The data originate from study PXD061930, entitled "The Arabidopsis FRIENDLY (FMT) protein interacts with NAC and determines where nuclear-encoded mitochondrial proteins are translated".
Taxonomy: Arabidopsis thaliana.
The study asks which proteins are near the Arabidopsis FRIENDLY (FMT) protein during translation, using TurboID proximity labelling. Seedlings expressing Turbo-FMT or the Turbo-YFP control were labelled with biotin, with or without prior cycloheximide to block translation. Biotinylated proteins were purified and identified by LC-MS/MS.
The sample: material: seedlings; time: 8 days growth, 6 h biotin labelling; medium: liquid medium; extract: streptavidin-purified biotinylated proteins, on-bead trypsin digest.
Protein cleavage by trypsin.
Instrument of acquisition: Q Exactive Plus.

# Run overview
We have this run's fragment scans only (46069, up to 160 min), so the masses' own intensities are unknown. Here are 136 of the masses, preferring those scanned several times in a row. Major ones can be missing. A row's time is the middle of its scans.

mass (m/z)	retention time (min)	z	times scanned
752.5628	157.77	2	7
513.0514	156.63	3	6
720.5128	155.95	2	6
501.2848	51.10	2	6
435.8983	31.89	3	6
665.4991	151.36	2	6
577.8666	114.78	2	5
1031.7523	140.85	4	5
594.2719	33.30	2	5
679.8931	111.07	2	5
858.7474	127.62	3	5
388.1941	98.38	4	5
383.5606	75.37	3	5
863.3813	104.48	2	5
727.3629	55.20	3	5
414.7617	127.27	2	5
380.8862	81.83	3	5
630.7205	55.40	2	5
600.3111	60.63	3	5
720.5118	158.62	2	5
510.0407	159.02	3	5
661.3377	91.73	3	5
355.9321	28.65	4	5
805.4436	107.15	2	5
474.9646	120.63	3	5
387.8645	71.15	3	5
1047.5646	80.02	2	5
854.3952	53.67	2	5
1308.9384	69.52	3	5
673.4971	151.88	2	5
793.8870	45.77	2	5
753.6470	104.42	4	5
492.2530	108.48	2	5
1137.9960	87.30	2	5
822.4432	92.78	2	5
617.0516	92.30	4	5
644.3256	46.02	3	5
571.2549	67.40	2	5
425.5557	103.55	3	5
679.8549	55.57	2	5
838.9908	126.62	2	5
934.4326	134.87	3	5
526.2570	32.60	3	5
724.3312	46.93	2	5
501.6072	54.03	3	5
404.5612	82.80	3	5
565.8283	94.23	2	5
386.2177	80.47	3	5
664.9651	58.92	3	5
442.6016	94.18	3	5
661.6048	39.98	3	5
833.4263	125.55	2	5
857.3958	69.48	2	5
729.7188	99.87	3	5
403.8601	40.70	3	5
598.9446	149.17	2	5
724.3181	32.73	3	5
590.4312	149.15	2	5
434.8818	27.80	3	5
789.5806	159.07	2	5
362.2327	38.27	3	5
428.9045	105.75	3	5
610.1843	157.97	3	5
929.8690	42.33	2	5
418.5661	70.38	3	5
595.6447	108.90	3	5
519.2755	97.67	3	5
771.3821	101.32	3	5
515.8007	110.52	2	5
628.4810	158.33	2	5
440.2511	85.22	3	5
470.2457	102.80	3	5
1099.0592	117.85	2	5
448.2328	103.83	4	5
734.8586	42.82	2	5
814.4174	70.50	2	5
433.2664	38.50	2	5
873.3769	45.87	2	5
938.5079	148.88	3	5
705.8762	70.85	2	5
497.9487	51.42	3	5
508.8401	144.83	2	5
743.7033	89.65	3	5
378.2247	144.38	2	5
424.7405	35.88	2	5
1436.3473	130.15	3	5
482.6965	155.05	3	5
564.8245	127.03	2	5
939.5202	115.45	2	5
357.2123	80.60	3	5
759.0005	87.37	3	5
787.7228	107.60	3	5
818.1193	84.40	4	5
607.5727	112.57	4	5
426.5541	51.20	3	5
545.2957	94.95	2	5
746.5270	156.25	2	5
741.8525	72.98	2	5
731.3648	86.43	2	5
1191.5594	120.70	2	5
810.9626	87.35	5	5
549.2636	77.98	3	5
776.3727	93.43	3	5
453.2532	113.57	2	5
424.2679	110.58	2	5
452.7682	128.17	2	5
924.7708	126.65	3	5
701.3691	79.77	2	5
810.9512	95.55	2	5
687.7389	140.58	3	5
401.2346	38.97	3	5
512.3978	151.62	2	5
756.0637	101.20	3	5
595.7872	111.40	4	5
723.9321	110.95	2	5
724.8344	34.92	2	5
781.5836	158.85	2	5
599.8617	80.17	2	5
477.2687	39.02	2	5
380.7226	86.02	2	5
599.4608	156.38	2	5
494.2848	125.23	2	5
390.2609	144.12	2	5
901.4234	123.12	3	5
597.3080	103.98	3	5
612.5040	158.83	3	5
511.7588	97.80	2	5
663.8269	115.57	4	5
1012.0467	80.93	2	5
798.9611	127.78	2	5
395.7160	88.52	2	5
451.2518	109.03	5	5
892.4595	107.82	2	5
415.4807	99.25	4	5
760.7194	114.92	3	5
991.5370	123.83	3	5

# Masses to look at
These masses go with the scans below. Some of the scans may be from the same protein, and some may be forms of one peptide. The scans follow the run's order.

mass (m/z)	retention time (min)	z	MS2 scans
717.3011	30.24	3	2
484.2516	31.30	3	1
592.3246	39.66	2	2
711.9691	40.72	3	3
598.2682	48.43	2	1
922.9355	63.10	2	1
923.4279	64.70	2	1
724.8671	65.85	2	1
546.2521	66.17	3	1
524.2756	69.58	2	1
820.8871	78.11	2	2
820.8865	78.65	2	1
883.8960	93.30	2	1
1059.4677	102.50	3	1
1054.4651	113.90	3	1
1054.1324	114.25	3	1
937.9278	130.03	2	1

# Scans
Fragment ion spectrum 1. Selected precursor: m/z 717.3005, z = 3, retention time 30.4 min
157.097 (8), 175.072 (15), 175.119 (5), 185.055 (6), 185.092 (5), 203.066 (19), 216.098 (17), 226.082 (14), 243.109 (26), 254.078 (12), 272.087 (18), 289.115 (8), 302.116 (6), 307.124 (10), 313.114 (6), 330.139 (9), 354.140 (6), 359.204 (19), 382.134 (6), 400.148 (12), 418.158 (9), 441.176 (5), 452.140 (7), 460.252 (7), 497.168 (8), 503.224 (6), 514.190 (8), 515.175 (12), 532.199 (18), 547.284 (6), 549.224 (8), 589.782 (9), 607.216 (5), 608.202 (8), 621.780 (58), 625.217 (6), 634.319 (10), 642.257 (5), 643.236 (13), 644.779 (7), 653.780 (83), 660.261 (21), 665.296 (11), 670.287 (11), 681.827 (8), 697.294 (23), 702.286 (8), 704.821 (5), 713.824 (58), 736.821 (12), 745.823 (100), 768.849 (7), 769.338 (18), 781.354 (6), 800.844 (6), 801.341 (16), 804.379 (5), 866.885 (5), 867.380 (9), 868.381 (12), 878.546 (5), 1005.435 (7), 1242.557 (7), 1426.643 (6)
Explained peaks:
- PS-28 internal, 157.10
- a2, 175.07
- y1, 175.12
- b2-18, 185.06
- PS internal, 185.09
- b2, 203.07
- SQ internal, 216.10
- QN internal, 243.11
- b3-18, 272.09
- PGM(+15.99) internal, 302.12
- SQN internal, 330.14
- y3, 359.20
- b4-18, 400.15
- b4, 418.16
- y4, 460.25
- y9^2, 503.22
- b5-18, 514.19
- b5-17, 515.18
- b5, 532.20
- y5, 547.28
- y12-64^2, 621.78
- y6, 634.32
- b6-18, 642.26
- b6-17, 643.24
- y12-18^2, 644.78
- y12^2, 653.78
- b6, 660.26
- y13-64^2, 665.30
- y13^2, 697.29
- y14-64^2, 713.82
- y14-18^2, 736.82
- y14^2, 745.82
- y7, 781.35
- y15-18^2, 800.84
- y15-17^2, 801.34
- y16^2, 866.89
- y16^2 M+1, 867.38
- y8, 868.38
- y9, 1005.44
- y12-64, 1242.56
- y14-64, 1426.64
Possible identities:
1. DSSQNQPSPGM(+15.99)HSM(+15.99)SSTPSR, probability 99%
Source protein: non-specific serine/threonine protein kinase (C24_LOCUS9561, A0A5S9X3M0)

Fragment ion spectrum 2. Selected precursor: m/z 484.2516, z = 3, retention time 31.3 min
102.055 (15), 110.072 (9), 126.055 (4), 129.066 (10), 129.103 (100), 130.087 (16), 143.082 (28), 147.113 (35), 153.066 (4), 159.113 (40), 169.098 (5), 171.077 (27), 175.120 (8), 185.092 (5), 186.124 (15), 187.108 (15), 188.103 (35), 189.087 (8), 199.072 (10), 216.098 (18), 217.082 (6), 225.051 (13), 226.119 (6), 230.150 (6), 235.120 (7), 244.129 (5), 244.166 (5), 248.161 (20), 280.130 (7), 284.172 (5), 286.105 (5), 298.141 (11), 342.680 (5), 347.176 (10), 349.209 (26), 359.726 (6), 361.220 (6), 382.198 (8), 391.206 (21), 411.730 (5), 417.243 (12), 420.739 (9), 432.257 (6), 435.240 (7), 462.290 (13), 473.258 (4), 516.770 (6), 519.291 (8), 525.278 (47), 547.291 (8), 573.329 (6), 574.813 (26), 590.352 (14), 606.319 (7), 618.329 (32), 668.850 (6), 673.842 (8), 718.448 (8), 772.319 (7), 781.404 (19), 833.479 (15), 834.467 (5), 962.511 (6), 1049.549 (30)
Explained peaks:
- imm(E), 102.06
- y1-18, 129.10
- y1-17, 130.09
- y1, 147.11
- SV-28 internal, 159.11
- SV-18 internal, 169.10
- TS-18 internal, 171.08
- SV internal, 187.11
- a2, 188.10
- TS internal, 189.09
- b2-17, 199.07
- b2, 216.10
- SE internal, 217.08
- y2-18, 230.15
- DK internal, 244.13
- y2, 248.16
- b3-17, 286.11
- y3, 349.21
- y6^2, 359.73
- y7^2, 417.24
- y4, 462.29
- y9-17^2, 516.77
- y9^2, 525.28
- y5-17, 573.33
- y10^2, 574.81
- y5, 590.35
- y11^2, 618.33
- y12^2, 668.85
- y6, 718.45
- y7, 833.48
- y8, 962.51
- y9, 1049.55
Possible identities:
1. NTSVSEDKQITTK, probability 99%
Source protein: COP1-interacting protein 7 (CIP7, O80386)
Another precursor seems to contribute: GGGREEGEASSAVSR/3 at m/z 483.56, with y1 175.12, y3 361.22, y4 432.26, y5 519.29, y6 606.32, b8 772.32

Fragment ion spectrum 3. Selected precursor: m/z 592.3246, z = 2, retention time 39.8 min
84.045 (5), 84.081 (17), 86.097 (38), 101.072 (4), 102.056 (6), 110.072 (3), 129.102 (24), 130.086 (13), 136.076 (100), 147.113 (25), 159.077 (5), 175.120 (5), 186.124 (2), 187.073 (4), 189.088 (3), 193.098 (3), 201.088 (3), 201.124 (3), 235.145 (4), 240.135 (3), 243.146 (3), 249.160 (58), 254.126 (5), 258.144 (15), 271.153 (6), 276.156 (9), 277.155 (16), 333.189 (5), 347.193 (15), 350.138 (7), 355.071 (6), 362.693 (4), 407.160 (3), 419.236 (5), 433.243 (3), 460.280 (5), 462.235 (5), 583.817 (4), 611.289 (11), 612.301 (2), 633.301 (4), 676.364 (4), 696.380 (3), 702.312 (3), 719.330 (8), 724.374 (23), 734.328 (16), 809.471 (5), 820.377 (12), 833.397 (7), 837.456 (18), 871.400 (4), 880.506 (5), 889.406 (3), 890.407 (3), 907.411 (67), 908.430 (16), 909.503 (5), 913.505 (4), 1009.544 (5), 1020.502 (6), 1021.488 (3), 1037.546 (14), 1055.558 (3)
Explained peaks:
- imm(E-18), 84.05
- imm(K-17), 84.08
- imm(L/I), 86.10
- imm(E), 102.06
- y1-18, 129.10
- y1-17, 130.09
- y1, 147.11
- b2-17, 254.13
- y2-18, 258.14
- b2, 271.15
- y2, 276.16
- y3, 347.19
- b6^2, 362.69
- b7^2, 419.24
- y4, 460.28
- prec-17^2, 583.82
- b5, 611.29
- a6, 696.38
- b6, 724.37
- a7, 809.47
- b7, 837.46
- y8, 913.51
- a9, 1009.54
- b9-17, 1020.50
- b9, 1037.55
Possible identities:
1. NRPNEIIAEK, probability 99%
Source protein: COP1-interacting protein 7 (CIP7, O80386)
Another precursor seems to contribute: YLSTQEEASR/2 at m/z 592.29, with y1 175.12, b2 277.16, y3 333.19, y4 462.24, y6 719.33, y7 820.38, y8 907.41

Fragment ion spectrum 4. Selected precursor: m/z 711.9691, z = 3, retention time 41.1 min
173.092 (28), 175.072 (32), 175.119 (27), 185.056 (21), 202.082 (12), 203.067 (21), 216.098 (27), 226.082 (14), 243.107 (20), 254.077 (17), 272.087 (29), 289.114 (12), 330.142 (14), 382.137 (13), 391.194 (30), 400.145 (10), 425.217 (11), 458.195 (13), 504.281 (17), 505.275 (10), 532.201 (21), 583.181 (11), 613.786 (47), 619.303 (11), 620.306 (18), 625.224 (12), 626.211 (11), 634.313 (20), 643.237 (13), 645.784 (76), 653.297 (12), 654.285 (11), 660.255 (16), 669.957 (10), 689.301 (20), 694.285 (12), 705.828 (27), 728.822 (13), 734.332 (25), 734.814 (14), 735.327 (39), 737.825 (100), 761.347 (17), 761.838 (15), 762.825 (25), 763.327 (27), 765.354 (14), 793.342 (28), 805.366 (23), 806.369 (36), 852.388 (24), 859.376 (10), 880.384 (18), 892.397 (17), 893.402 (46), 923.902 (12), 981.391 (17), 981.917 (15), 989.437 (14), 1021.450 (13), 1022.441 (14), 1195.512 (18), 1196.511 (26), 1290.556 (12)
Against scan 1, the neutral mass is about 15.99 Da lighter. The peaks in common include scan 1's b2, b5, b6, y1 and y6. Moved by the same mass, divided by the ion's charge: scan 1's y7 to 765.35, y8 to 852.39, y9 to 989.44, y12^2 to 645.78, y13^2 to 689.30.
Explained peaks:
- a2, 175.07
- y1, 175.12
- b2-18, 185.06
- b2, 203.07
- b3-18, 272.09
- SQN internal, 330.14
- b4-18, 400.15
- b5, 532.20
- y12-64^2, 613.79
- y6, 634.31
- b6-17, 643.24
- y12^2, 645.78
- b6, 660.26
- y13^2, 689.30
- y14-64^2, 705.83
- y14-18^2, 728.82
- y14^2, 737.83
- y7, 765.35
- y15-17^2, 793.34
- y8, 852.39
- b10-17, 981.39
- y9, 989.44
- y12, 1290.56
Possible identities:
1. DSSQNQPSPGM(+15.99)HSMSSTPSR, probability 98%
Source protein: non-specific serine/threonine protein kinase (C24_LOCUS9561, A0A5S9X3M0)

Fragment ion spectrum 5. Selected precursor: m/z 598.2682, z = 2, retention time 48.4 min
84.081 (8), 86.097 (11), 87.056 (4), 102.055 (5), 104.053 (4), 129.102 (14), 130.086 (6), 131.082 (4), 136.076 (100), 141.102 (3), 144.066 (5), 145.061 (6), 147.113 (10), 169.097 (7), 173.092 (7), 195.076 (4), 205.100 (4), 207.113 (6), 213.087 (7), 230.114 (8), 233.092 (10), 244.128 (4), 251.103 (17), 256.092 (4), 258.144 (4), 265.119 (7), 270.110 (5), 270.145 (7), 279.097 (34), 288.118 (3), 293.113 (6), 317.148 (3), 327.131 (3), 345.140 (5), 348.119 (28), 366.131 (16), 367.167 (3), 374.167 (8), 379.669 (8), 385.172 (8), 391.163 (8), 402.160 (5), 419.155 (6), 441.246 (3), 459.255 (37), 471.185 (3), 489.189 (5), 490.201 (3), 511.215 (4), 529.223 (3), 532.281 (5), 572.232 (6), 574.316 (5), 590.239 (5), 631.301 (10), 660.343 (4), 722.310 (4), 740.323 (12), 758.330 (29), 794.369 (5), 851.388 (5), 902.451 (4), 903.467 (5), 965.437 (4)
Explained peaks:
- imm(K-17), 84.08
- y1-18, 129.10
- y1-17, 130.09
- imm(Y), 136.08
- b1, 144.07
- y1, 147.11
- b2-18, 213.09
- y2-17, 258.14
- b3-18, 270.11
- b3, 288.12
- a4, 317.15
- b4-18, 327.13
- b4, 345.14
- a5, 374.17
- b5, 402.16
- y4-18, 441.25
- y4, 459.26
- y6, 631.30
- y7, 794.37
- y8, 851.39
- y10, 965.44
Possible identities:
1. (+42.01)-TSGGGYGDPSQK, probability 90%
Source protein: Ras-related protein RABA4a (RABA4A, Q9FJN8)

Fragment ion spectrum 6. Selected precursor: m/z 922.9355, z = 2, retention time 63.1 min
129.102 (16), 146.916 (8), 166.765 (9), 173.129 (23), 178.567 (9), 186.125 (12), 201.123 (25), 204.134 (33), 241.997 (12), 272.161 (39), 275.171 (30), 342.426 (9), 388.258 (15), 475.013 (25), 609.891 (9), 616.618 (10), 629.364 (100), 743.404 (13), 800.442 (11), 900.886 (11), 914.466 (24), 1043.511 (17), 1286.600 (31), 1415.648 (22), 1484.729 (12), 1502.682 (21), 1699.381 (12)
Explained peaks:
- y1-18, 129.10
- a2, 173.13
- y2-18, 186.13
- b2, 201.12
- y2, 204.13
- b3, 272.16
- y3, 275.17
- y4, 388.26
- y7, 629.36
- y8, 743.40
- y10, 914.47
- y11, 1043.51
- y13, 1286.60
- y14, 1415.65
- y15, 1502.68
Possible identities:
1. SLAASEDQENGNPGSLAGK, probability 99%
Source protein: Ras-related protein RABA4a (RABA4A, Q9FJN8)

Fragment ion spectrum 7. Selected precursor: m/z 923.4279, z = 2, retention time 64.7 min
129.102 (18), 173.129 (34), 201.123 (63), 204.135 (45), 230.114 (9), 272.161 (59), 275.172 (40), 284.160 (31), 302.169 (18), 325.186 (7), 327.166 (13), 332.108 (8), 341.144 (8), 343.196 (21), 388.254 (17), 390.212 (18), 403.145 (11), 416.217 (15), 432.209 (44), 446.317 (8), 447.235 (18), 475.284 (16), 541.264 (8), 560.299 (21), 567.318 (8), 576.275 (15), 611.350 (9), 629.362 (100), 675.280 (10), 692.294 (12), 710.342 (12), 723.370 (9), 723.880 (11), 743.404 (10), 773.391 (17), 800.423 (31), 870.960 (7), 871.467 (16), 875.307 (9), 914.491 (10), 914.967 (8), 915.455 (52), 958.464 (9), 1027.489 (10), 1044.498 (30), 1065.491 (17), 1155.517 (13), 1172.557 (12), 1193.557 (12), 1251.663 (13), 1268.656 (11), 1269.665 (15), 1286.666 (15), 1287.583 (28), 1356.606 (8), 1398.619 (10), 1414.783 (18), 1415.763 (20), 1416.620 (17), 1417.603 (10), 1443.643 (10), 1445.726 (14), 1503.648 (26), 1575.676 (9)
Relative to scan 6, this peptide measures about 0.98 Da heavier. The peaks in common include scan 6's b2, b3, y2, y3, y4, y7 and y8. Shifted by that mass: that scan's y10 to 915.46, y11 to 1044.50, y13 to 1287.58, y14 to 1416.62, y15 to 1503.65.
Explained peaks:
- y1-18, 129.10
- a2, 173.13
- b2, 201.12
- y2, 204.14
- AAS internal, 230.11
- b3, 272.16
- y3, 275.17
- b4-18, 325.19
- SED internal, 332.11
- b4, 343.20
- y4, 388.25
- ASED internal, 403.15
- y5, 475.28
- b6-18, 541.26
- y7-18, 611.35
- y7, 629.36
- y8, 743.40
- y9, 800.42
- y10, 915.46
- y11, 1044.50
- y12-17, 1155.52
- y12, 1172.56
- y13, 1287.58
- y14-18, 1398.62
- y14, 1416.62
- y15, 1503.65
Possible identities:
1. SLAASEDQEN(+0.98)GNPGSLAGK, probability 99%
Source protein: Ras-related protein RABA4a (RABA4A, Q9FJN8)

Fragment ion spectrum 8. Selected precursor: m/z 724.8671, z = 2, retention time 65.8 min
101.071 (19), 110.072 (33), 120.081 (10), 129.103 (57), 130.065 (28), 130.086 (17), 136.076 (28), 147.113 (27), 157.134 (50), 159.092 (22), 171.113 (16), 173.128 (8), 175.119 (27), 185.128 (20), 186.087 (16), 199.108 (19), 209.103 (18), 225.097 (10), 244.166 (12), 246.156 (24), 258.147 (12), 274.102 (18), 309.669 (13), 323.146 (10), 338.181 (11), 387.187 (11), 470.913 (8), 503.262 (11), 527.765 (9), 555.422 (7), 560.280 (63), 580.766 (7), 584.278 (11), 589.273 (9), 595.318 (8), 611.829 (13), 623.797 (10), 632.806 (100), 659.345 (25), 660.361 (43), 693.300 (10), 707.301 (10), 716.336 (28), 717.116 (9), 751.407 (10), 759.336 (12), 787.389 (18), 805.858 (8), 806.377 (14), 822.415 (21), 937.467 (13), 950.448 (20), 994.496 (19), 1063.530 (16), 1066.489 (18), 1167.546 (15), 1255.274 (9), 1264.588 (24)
Explained peaks:
- imm(F), 120.08
- y1-18, 129.10
- y1-17, 130.09
- y1, 147.11
- a2, 157.13
- b2, 185.13
- y2-18, 258.15
- y10^2, 584.28
- y11-18^2, 623.80
- y11^2, 632.81
- y6, 751.41
- y8, 937.47
- y9, 1066.49
- y10, 1167.55
- y11, 1264.59
Possible identities:
1. AIPTEDAKEFAEK, probability 99%
Source protein: Ras-related protein RABA4a (RABA4A, Q9FJN8)

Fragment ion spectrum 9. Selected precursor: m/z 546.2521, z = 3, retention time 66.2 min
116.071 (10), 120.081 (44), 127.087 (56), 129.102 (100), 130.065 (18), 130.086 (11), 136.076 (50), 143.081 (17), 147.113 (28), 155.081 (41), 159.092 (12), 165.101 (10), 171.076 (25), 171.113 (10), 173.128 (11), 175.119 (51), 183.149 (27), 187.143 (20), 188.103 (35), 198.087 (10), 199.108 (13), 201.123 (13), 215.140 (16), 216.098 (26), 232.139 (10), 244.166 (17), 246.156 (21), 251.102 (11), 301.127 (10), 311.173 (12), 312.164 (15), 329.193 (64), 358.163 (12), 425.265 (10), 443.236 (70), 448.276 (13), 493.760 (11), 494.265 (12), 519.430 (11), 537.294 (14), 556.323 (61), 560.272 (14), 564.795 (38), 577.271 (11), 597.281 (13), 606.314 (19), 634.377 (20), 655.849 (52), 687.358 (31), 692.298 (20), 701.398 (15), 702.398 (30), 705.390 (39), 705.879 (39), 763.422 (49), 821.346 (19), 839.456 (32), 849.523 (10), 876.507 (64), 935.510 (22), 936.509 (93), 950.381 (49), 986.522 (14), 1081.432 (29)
Explained peaks:
- imm(Y), 136.08
- y3^2, 165.10
- y1, 175.12
- y2, 232.14
- y3-17, 312.16
- y3, 329.19
- y4, 443.24
- y5, 556.32
- b5, 577.27
- y6, 687.36
- b6, 692.30
- b7, 821.35
- b8, 950.38
- b9, 1081.43
Possible identities:
1. KGNNYDEEMLNPGR, probability 99%
Source protein: COP1-interacting protein 7 (CIP7, O80386)

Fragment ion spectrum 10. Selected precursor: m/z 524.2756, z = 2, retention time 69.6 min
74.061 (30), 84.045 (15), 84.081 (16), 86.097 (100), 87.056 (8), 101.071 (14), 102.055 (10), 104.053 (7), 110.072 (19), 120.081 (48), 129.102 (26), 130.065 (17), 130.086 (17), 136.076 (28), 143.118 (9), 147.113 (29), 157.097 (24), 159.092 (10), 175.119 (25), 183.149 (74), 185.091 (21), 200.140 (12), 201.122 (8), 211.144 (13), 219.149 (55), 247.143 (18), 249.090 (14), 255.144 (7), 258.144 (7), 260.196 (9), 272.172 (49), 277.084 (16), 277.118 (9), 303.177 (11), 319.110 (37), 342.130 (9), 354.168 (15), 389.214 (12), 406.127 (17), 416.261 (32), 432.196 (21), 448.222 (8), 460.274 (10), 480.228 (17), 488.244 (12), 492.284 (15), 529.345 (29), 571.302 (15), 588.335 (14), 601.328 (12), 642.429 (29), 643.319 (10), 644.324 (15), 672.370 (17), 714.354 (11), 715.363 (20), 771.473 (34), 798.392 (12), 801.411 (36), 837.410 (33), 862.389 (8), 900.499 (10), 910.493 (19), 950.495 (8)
Explained peaks:
- imm(E-18), 84.05
- imm(L/I), 86.10
- imm(Q), 101.07
- imm(E), 102.06
- imm(M), 104.05
- y1, 175.12
- a2, 249.09
- b2, 277.08
- y2, 303.18
- b3-64, 342.13
- b3, 406.13
- y3, 416.26
- y4, 529.35
- y5, 642.43
- y6, 771.47
Possible identities:
1. M(+15.99)EELLIQR, probability 90%
Source protein: COP1-interacting protein 7 (CIP7, O80386)

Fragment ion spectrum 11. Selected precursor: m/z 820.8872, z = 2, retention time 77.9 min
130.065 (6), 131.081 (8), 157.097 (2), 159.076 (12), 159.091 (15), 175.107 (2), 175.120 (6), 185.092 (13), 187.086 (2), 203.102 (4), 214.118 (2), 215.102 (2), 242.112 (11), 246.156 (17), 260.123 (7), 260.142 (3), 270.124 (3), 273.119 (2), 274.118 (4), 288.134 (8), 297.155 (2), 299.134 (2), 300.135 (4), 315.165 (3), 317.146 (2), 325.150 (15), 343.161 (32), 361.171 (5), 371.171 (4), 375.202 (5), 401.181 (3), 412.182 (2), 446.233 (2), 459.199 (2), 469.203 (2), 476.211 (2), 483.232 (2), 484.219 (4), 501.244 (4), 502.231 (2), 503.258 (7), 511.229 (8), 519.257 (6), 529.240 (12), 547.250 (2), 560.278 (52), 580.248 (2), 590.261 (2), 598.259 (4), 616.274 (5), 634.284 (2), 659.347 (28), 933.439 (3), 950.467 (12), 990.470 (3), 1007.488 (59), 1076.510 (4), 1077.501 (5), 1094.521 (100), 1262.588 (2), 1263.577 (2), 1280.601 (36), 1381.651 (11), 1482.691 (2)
Explained peaks: nothing assigned
Possible identities: not identified

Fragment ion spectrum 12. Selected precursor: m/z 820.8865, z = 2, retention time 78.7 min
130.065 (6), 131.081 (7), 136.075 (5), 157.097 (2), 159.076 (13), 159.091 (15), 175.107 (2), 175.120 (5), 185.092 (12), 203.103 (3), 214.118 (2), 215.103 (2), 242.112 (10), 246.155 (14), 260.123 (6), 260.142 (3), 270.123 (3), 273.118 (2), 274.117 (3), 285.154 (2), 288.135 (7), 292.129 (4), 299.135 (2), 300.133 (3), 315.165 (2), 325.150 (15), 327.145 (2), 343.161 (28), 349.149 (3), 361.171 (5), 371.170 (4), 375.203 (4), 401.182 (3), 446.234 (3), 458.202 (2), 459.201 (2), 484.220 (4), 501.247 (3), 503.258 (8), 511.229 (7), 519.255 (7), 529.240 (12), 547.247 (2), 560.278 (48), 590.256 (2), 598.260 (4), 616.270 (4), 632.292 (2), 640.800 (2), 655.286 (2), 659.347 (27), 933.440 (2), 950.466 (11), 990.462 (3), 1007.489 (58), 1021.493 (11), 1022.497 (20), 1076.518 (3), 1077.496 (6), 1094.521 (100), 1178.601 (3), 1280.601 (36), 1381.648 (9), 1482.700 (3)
Explained peaks: nothing assigned
Possible identities: no confident match

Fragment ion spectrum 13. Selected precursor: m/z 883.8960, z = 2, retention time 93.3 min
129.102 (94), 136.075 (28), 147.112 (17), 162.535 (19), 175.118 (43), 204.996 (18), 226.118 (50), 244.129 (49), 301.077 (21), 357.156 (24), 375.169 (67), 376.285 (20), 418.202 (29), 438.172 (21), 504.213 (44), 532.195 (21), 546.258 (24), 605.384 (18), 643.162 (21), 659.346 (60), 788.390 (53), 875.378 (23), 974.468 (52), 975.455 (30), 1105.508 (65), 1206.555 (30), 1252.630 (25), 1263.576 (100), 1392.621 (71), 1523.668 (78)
Explained peaks:
- y1, 175.12
- b2-18, 226.12
- b2, 244.13
- b3-18, 357.16
- b3, 375.17
- y3, 418.20
- b4, 504.21
- y4, 546.26
- y5, 659.35
- y6, 788.39
- prec-17^2, 875.38
- y7, 974.47
- y8, 1105.51
- y9, 1206.56
- y10, 1263.58
- y11, 1392.62
- y12, 1523.67
Possible identities:
1. DKMEGTMWELQQDR, probability 99%
Source protein: non-specific serine/threonine protein kinase (C24_LOCUS9561, A0A5S9X3M0)

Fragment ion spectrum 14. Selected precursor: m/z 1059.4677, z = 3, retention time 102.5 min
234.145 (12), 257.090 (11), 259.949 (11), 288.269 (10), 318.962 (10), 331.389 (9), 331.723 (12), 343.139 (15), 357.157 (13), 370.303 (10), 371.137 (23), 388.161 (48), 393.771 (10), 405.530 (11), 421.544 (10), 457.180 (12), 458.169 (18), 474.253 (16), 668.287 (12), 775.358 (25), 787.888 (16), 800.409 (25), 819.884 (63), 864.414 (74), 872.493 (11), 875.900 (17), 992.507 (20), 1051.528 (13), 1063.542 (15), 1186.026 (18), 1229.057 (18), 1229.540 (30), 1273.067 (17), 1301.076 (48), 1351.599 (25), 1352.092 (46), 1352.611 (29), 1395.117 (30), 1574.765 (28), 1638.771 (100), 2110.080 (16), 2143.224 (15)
Explained peaks:
- y2, 234.15
- b3-17, 371.14
- b3, 388.16
- b4-18, 457.18
- b4-17, 458.17
- y6, 668.29
- y15-64^2, 787.89
- y15^2, 819.88
- y8, 864.41
- y9, 992.51
- y10, 1063.54
- y22^2, 1229.06
- y24^2, 1301.08
- y25^2, 1351.60
- y25^2 M+1, 1352.09
- y26^2, 1395.12
- y15-64, 1574.77
- y15, 1638.77
Possible identities:
1. SNWSTGSSDTNSWQPFSDEAKPVM(+15.99)ESASK, probability 90%
Source protein: non-specific serine/threonine protein kinase (C24_LOCUS9561, A0A5S9X3M0)

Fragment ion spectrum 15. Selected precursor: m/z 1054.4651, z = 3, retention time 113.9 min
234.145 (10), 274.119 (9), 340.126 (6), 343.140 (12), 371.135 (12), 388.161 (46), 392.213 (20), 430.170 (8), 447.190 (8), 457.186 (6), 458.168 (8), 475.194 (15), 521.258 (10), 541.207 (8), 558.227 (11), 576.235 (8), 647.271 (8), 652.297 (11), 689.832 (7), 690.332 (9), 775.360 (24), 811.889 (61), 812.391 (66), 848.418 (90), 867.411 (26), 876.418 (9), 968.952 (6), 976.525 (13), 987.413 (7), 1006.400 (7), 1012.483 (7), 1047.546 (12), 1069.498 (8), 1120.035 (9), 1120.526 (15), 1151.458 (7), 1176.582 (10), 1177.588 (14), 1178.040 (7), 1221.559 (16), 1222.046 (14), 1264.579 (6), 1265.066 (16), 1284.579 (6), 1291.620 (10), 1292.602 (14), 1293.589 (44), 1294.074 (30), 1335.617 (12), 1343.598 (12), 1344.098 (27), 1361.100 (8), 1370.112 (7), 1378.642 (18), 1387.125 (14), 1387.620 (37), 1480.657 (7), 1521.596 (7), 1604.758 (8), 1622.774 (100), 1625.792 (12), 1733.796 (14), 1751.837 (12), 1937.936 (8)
Compared with scan 14, this peptide measures about 15.01 Da lighter. Recurring here: that scan's b3 and y2. Shifted by that mass, divided by the ion's charge: scan 14's y22^2 to 1221.56, y24^2 to 1293.59, y25^2 to 1344.10, y26^2 to 1387.62.
Explained peaks:
- y2, 234.15
- WS internal, 274.12
- b3-17, 371.14
- b3, 388.16
- y4, 392.21
- PFSD internal, 447.19
- b4-18, 457.19
- b4-17, 458.17
- b4, 475.19
- y5, 521.26
- b5-18, 558.23
- b5, 576.24
- PFSDEA internal, 647.27
- y6, 652.30
- y13^2, 689.83
- y13^2 M+1, 690.33
- y15^2, 811.89
- y15^2 M+1, 812.39
- y8, 848.42
- y16-17^2, 867.41
- y17^2, 968.95
- y9, 976.53
- y18^2, 1012.48
- y10, 1047.55
- y20^2, 1120.53
- y11, 1176.58
- y11 M+1, 1177.59
- y21^2, 1178.04
- y22^2, 1221.56
- y23^2, 1265.07
- y24-18^2, 1284.58
- y12, 1291.62
- y24^2, 1293.59
- y25^2, 1344.10
- y13, 1378.64
- y26^2, 1387.62
- y27^2, 1480.66
- b14-18, 1521.60
- y15-18, 1604.76
- y15, 1622.77
- y16-17, 1733.80
Possible identities:
1. SNWSTGSSDTN(+0.98)SWQPFSDEAKPVMESASK, probability 55%
2. SNWSTGSSDTNSWQPFSDEAKPVMESASK picked at isotope +1, probability 30%
3. SNWSTGSSDTNSWQ(+0.98)PFSDEAKPVMESASK, probability 5%
A deamidated peptide is hard to tell from a heavier isotope of the unmodified one.
Source protein: non-specific serine/threonine protein kinase (C24_LOCUS9561, A0A5S9X3M0)

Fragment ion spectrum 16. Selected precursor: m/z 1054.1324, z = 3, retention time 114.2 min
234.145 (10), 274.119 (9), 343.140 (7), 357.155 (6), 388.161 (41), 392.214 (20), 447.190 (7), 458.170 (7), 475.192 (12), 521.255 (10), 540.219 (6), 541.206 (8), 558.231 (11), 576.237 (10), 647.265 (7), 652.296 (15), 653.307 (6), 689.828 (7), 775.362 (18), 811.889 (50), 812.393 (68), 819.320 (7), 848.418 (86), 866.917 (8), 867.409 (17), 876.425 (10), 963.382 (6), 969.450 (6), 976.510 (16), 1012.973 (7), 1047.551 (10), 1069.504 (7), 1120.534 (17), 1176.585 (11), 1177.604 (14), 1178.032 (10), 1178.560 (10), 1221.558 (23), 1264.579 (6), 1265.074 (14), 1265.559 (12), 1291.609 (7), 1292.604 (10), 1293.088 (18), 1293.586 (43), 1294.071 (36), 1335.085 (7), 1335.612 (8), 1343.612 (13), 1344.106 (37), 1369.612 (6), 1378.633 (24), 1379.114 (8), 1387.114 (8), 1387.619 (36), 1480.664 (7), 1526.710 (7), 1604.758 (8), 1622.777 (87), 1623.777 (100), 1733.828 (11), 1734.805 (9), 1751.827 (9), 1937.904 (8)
Relative to scan 14, this peptide measures about 16.01 Da lighter. The peaks in common include that scan's b3 and y2. Shifted by that mass: that scan's y6 to 652.30, y8 to 848.42, y9 to 976.51, y10 to 1047.55, y15 to 1622.78.
Explained peaks:
- y2, 234.15
- WS internal, 274.12
- b3, 388.16
- y4, 392.21
- PFSD internal, 447.19
- b4-17, 458.17
- b4, 475.19
- y5, 521.26
- b5-18, 558.23
- b5, 576.24
- PFSDEA internal, 647.27
- y6, 652.30
- y13^2, 689.83
- y15^2, 811.89
- y15^2 M+1, 812.39
- y8, 848.42
- y16-18^2, 866.92
- y16-17^2, 867.41
- y9, 976.51
- y10, 1047.55
- y19^2, 1069.50
- y11, 1176.59
- y23^2, 1264.58
- y23^2 M+1, 1265.07
- y12, 1291.61
- y12 M+1, 1292.60
- y24^2, 1293.09
- y24^2 M+1, 1293.59
- y25-17^2, 1335.09
- y25^2, 1343.61
- y25^2 M+1, 1344.11
- y13, 1378.63
- y26^2, 1387.11
- y15-18, 1604.76
- y15, 1622.78
- y15 M+1, 1623.78
- y16-17, 1733.83
Possible identities:
1. SNWSTGSSDTNSWQPFSDEAKPVMESASK, probability 99%
Source protein: non-specific serine/threonine protein kinase (C24_LOCUS9561, A0A5S9X3M0)

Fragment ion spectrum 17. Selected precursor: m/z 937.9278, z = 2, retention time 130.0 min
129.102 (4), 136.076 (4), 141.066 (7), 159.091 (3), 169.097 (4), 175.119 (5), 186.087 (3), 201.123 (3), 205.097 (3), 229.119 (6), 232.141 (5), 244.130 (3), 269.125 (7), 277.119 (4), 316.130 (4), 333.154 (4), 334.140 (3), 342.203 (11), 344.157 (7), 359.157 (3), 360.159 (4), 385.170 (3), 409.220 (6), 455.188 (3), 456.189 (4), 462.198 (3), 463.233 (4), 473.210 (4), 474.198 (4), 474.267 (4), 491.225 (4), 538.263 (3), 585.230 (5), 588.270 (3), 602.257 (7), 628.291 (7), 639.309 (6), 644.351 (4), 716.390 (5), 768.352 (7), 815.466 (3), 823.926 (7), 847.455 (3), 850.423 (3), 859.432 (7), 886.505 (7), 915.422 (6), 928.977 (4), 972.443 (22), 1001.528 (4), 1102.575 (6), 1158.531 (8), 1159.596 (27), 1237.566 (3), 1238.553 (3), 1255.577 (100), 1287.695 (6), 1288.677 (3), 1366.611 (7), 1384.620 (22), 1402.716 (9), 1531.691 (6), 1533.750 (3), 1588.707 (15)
Explained peaks:
- b2-18, 141.07
- imm(W), 159.09
- y1, 175.12
- QG internal, 186.09
- GF internal, 205.10
- b3-18, 269.13
- FE internal, 277.12
- GFE-18 internal, 316.13
- QGF internal, 333.15
- GFE internal, 334.14
- b4, 344.16
- y3, 409.22
- QGFE internal, 462.20
- a5, 463.23
- b5-18, 473.21
- b5-17, 474.20
- b5, 491.23
- y4, 538.26
- b6-18, 602.26
- y10^2, 628.29
- y5, 639.31
- y6, 768.35
- y7, 915.42
- y8, 972.44
- y9, 1158.53
- y10-18, 1237.57
- y10-17, 1238.55
- y10, 1255.58
- y11-18, 1366.61
- y11, 1384.62
- y12, 1531.69
- y13, 1588.71
Possible identities:
1. GTQGFEPWGFETESFR, probability 90%
Source protein: non-specific serine/threonine protein kinase (C24_LOCUS9561, A0A5S9X3M0)
Another precursor seems to contribute: IDLMDKGTDAVEILEGR/2 at m/z 937.98, with b2 229.12, y2 232.14, b3 342.20, y4 474.27, b5 588.27, y6 716.39, y7 815.47, y8 886.51, y9 1001.53, y10 1102.58, y11 1159.60, y12 1287.70, y13 1402.72, y14 1533.75

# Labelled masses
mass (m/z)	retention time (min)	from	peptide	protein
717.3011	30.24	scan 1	DSSQNQPSPGM(+15.99)HSM(+15.99)SSTPSR	non-specific serine/threonine protein kinase (A0A5S9X3M0)
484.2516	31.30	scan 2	NTSVSEDKQITTK	CIP7
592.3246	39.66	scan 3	NRPNEIIAEK	CIP7
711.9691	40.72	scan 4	DSSQNQPSPGM(+15.99)HSMSSTPSR	non-specific serine/threonine protein kinase (A0A5S9X3M0)
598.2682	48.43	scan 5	(+42.01)-TSGGGYGDPSQK	RABA4A
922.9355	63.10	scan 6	SLAASEDQENGNPGSLAGK	RABA4A
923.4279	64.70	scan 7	SLAASEDQEN(+0.98)GNPGSLAGK	RABA4A
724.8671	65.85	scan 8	AIPTEDAKEFAEK	RABA4A
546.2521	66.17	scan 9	KGNNYDEEMLNPGR	CIP7
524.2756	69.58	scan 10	M(+15.99)EELLIQR	CIP7
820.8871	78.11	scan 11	unknown	-
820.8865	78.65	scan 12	unknown	-
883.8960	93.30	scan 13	DKMEGTMWELQQDR	non-specific serine/threonine protein kinase (A0A5S9X3M0)
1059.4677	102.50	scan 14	SNWSTGSSDTNSWQPFSDEAKPVM(+15.99)ESASK	non-specific serine/threonine protein kinase (A0A5S9X3M0)
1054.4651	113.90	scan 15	SNWSTGSSDTN(+0.98)SWQPFSDEAKPVMESASK (uncertain)	non-specific serine/threonine protein kinase (A0A5S9X3M0)
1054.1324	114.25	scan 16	SNWSTGSSDTNSWQPFSDEAKPVMESASK	non-specific serine/threonine protein kinase (A0A5S9X3M0)
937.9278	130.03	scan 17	GTQGFEPWGFETESFR	non-specific serine/threonine protein kinase (A0A5S9X3M0)

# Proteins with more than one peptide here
- Scans 1, 4, 13, 14, 15, 16 and 17: 4 peptides of non-specific serine/threonine protein kinase (C24_LOCUS9561, A0A5S9X3M0). These scans cover residues 537-599 and 620-635 of its 683 residues.
- Scans 2, 3, 9 and 10: 4 peptides of COP1-interacting protein 7 (CIP7, O80386). These scans cover residues 537-550, 769-776, 938-947 and 962-974 of its 1058 residues.
- Scans 5, 6, 7 and 8: 3 peptides of Ras-related protein RABA4a (RABA4A, Q9FJN8). These scans cover residues 2-13, 139-151 and 186-204 of its 226 residues.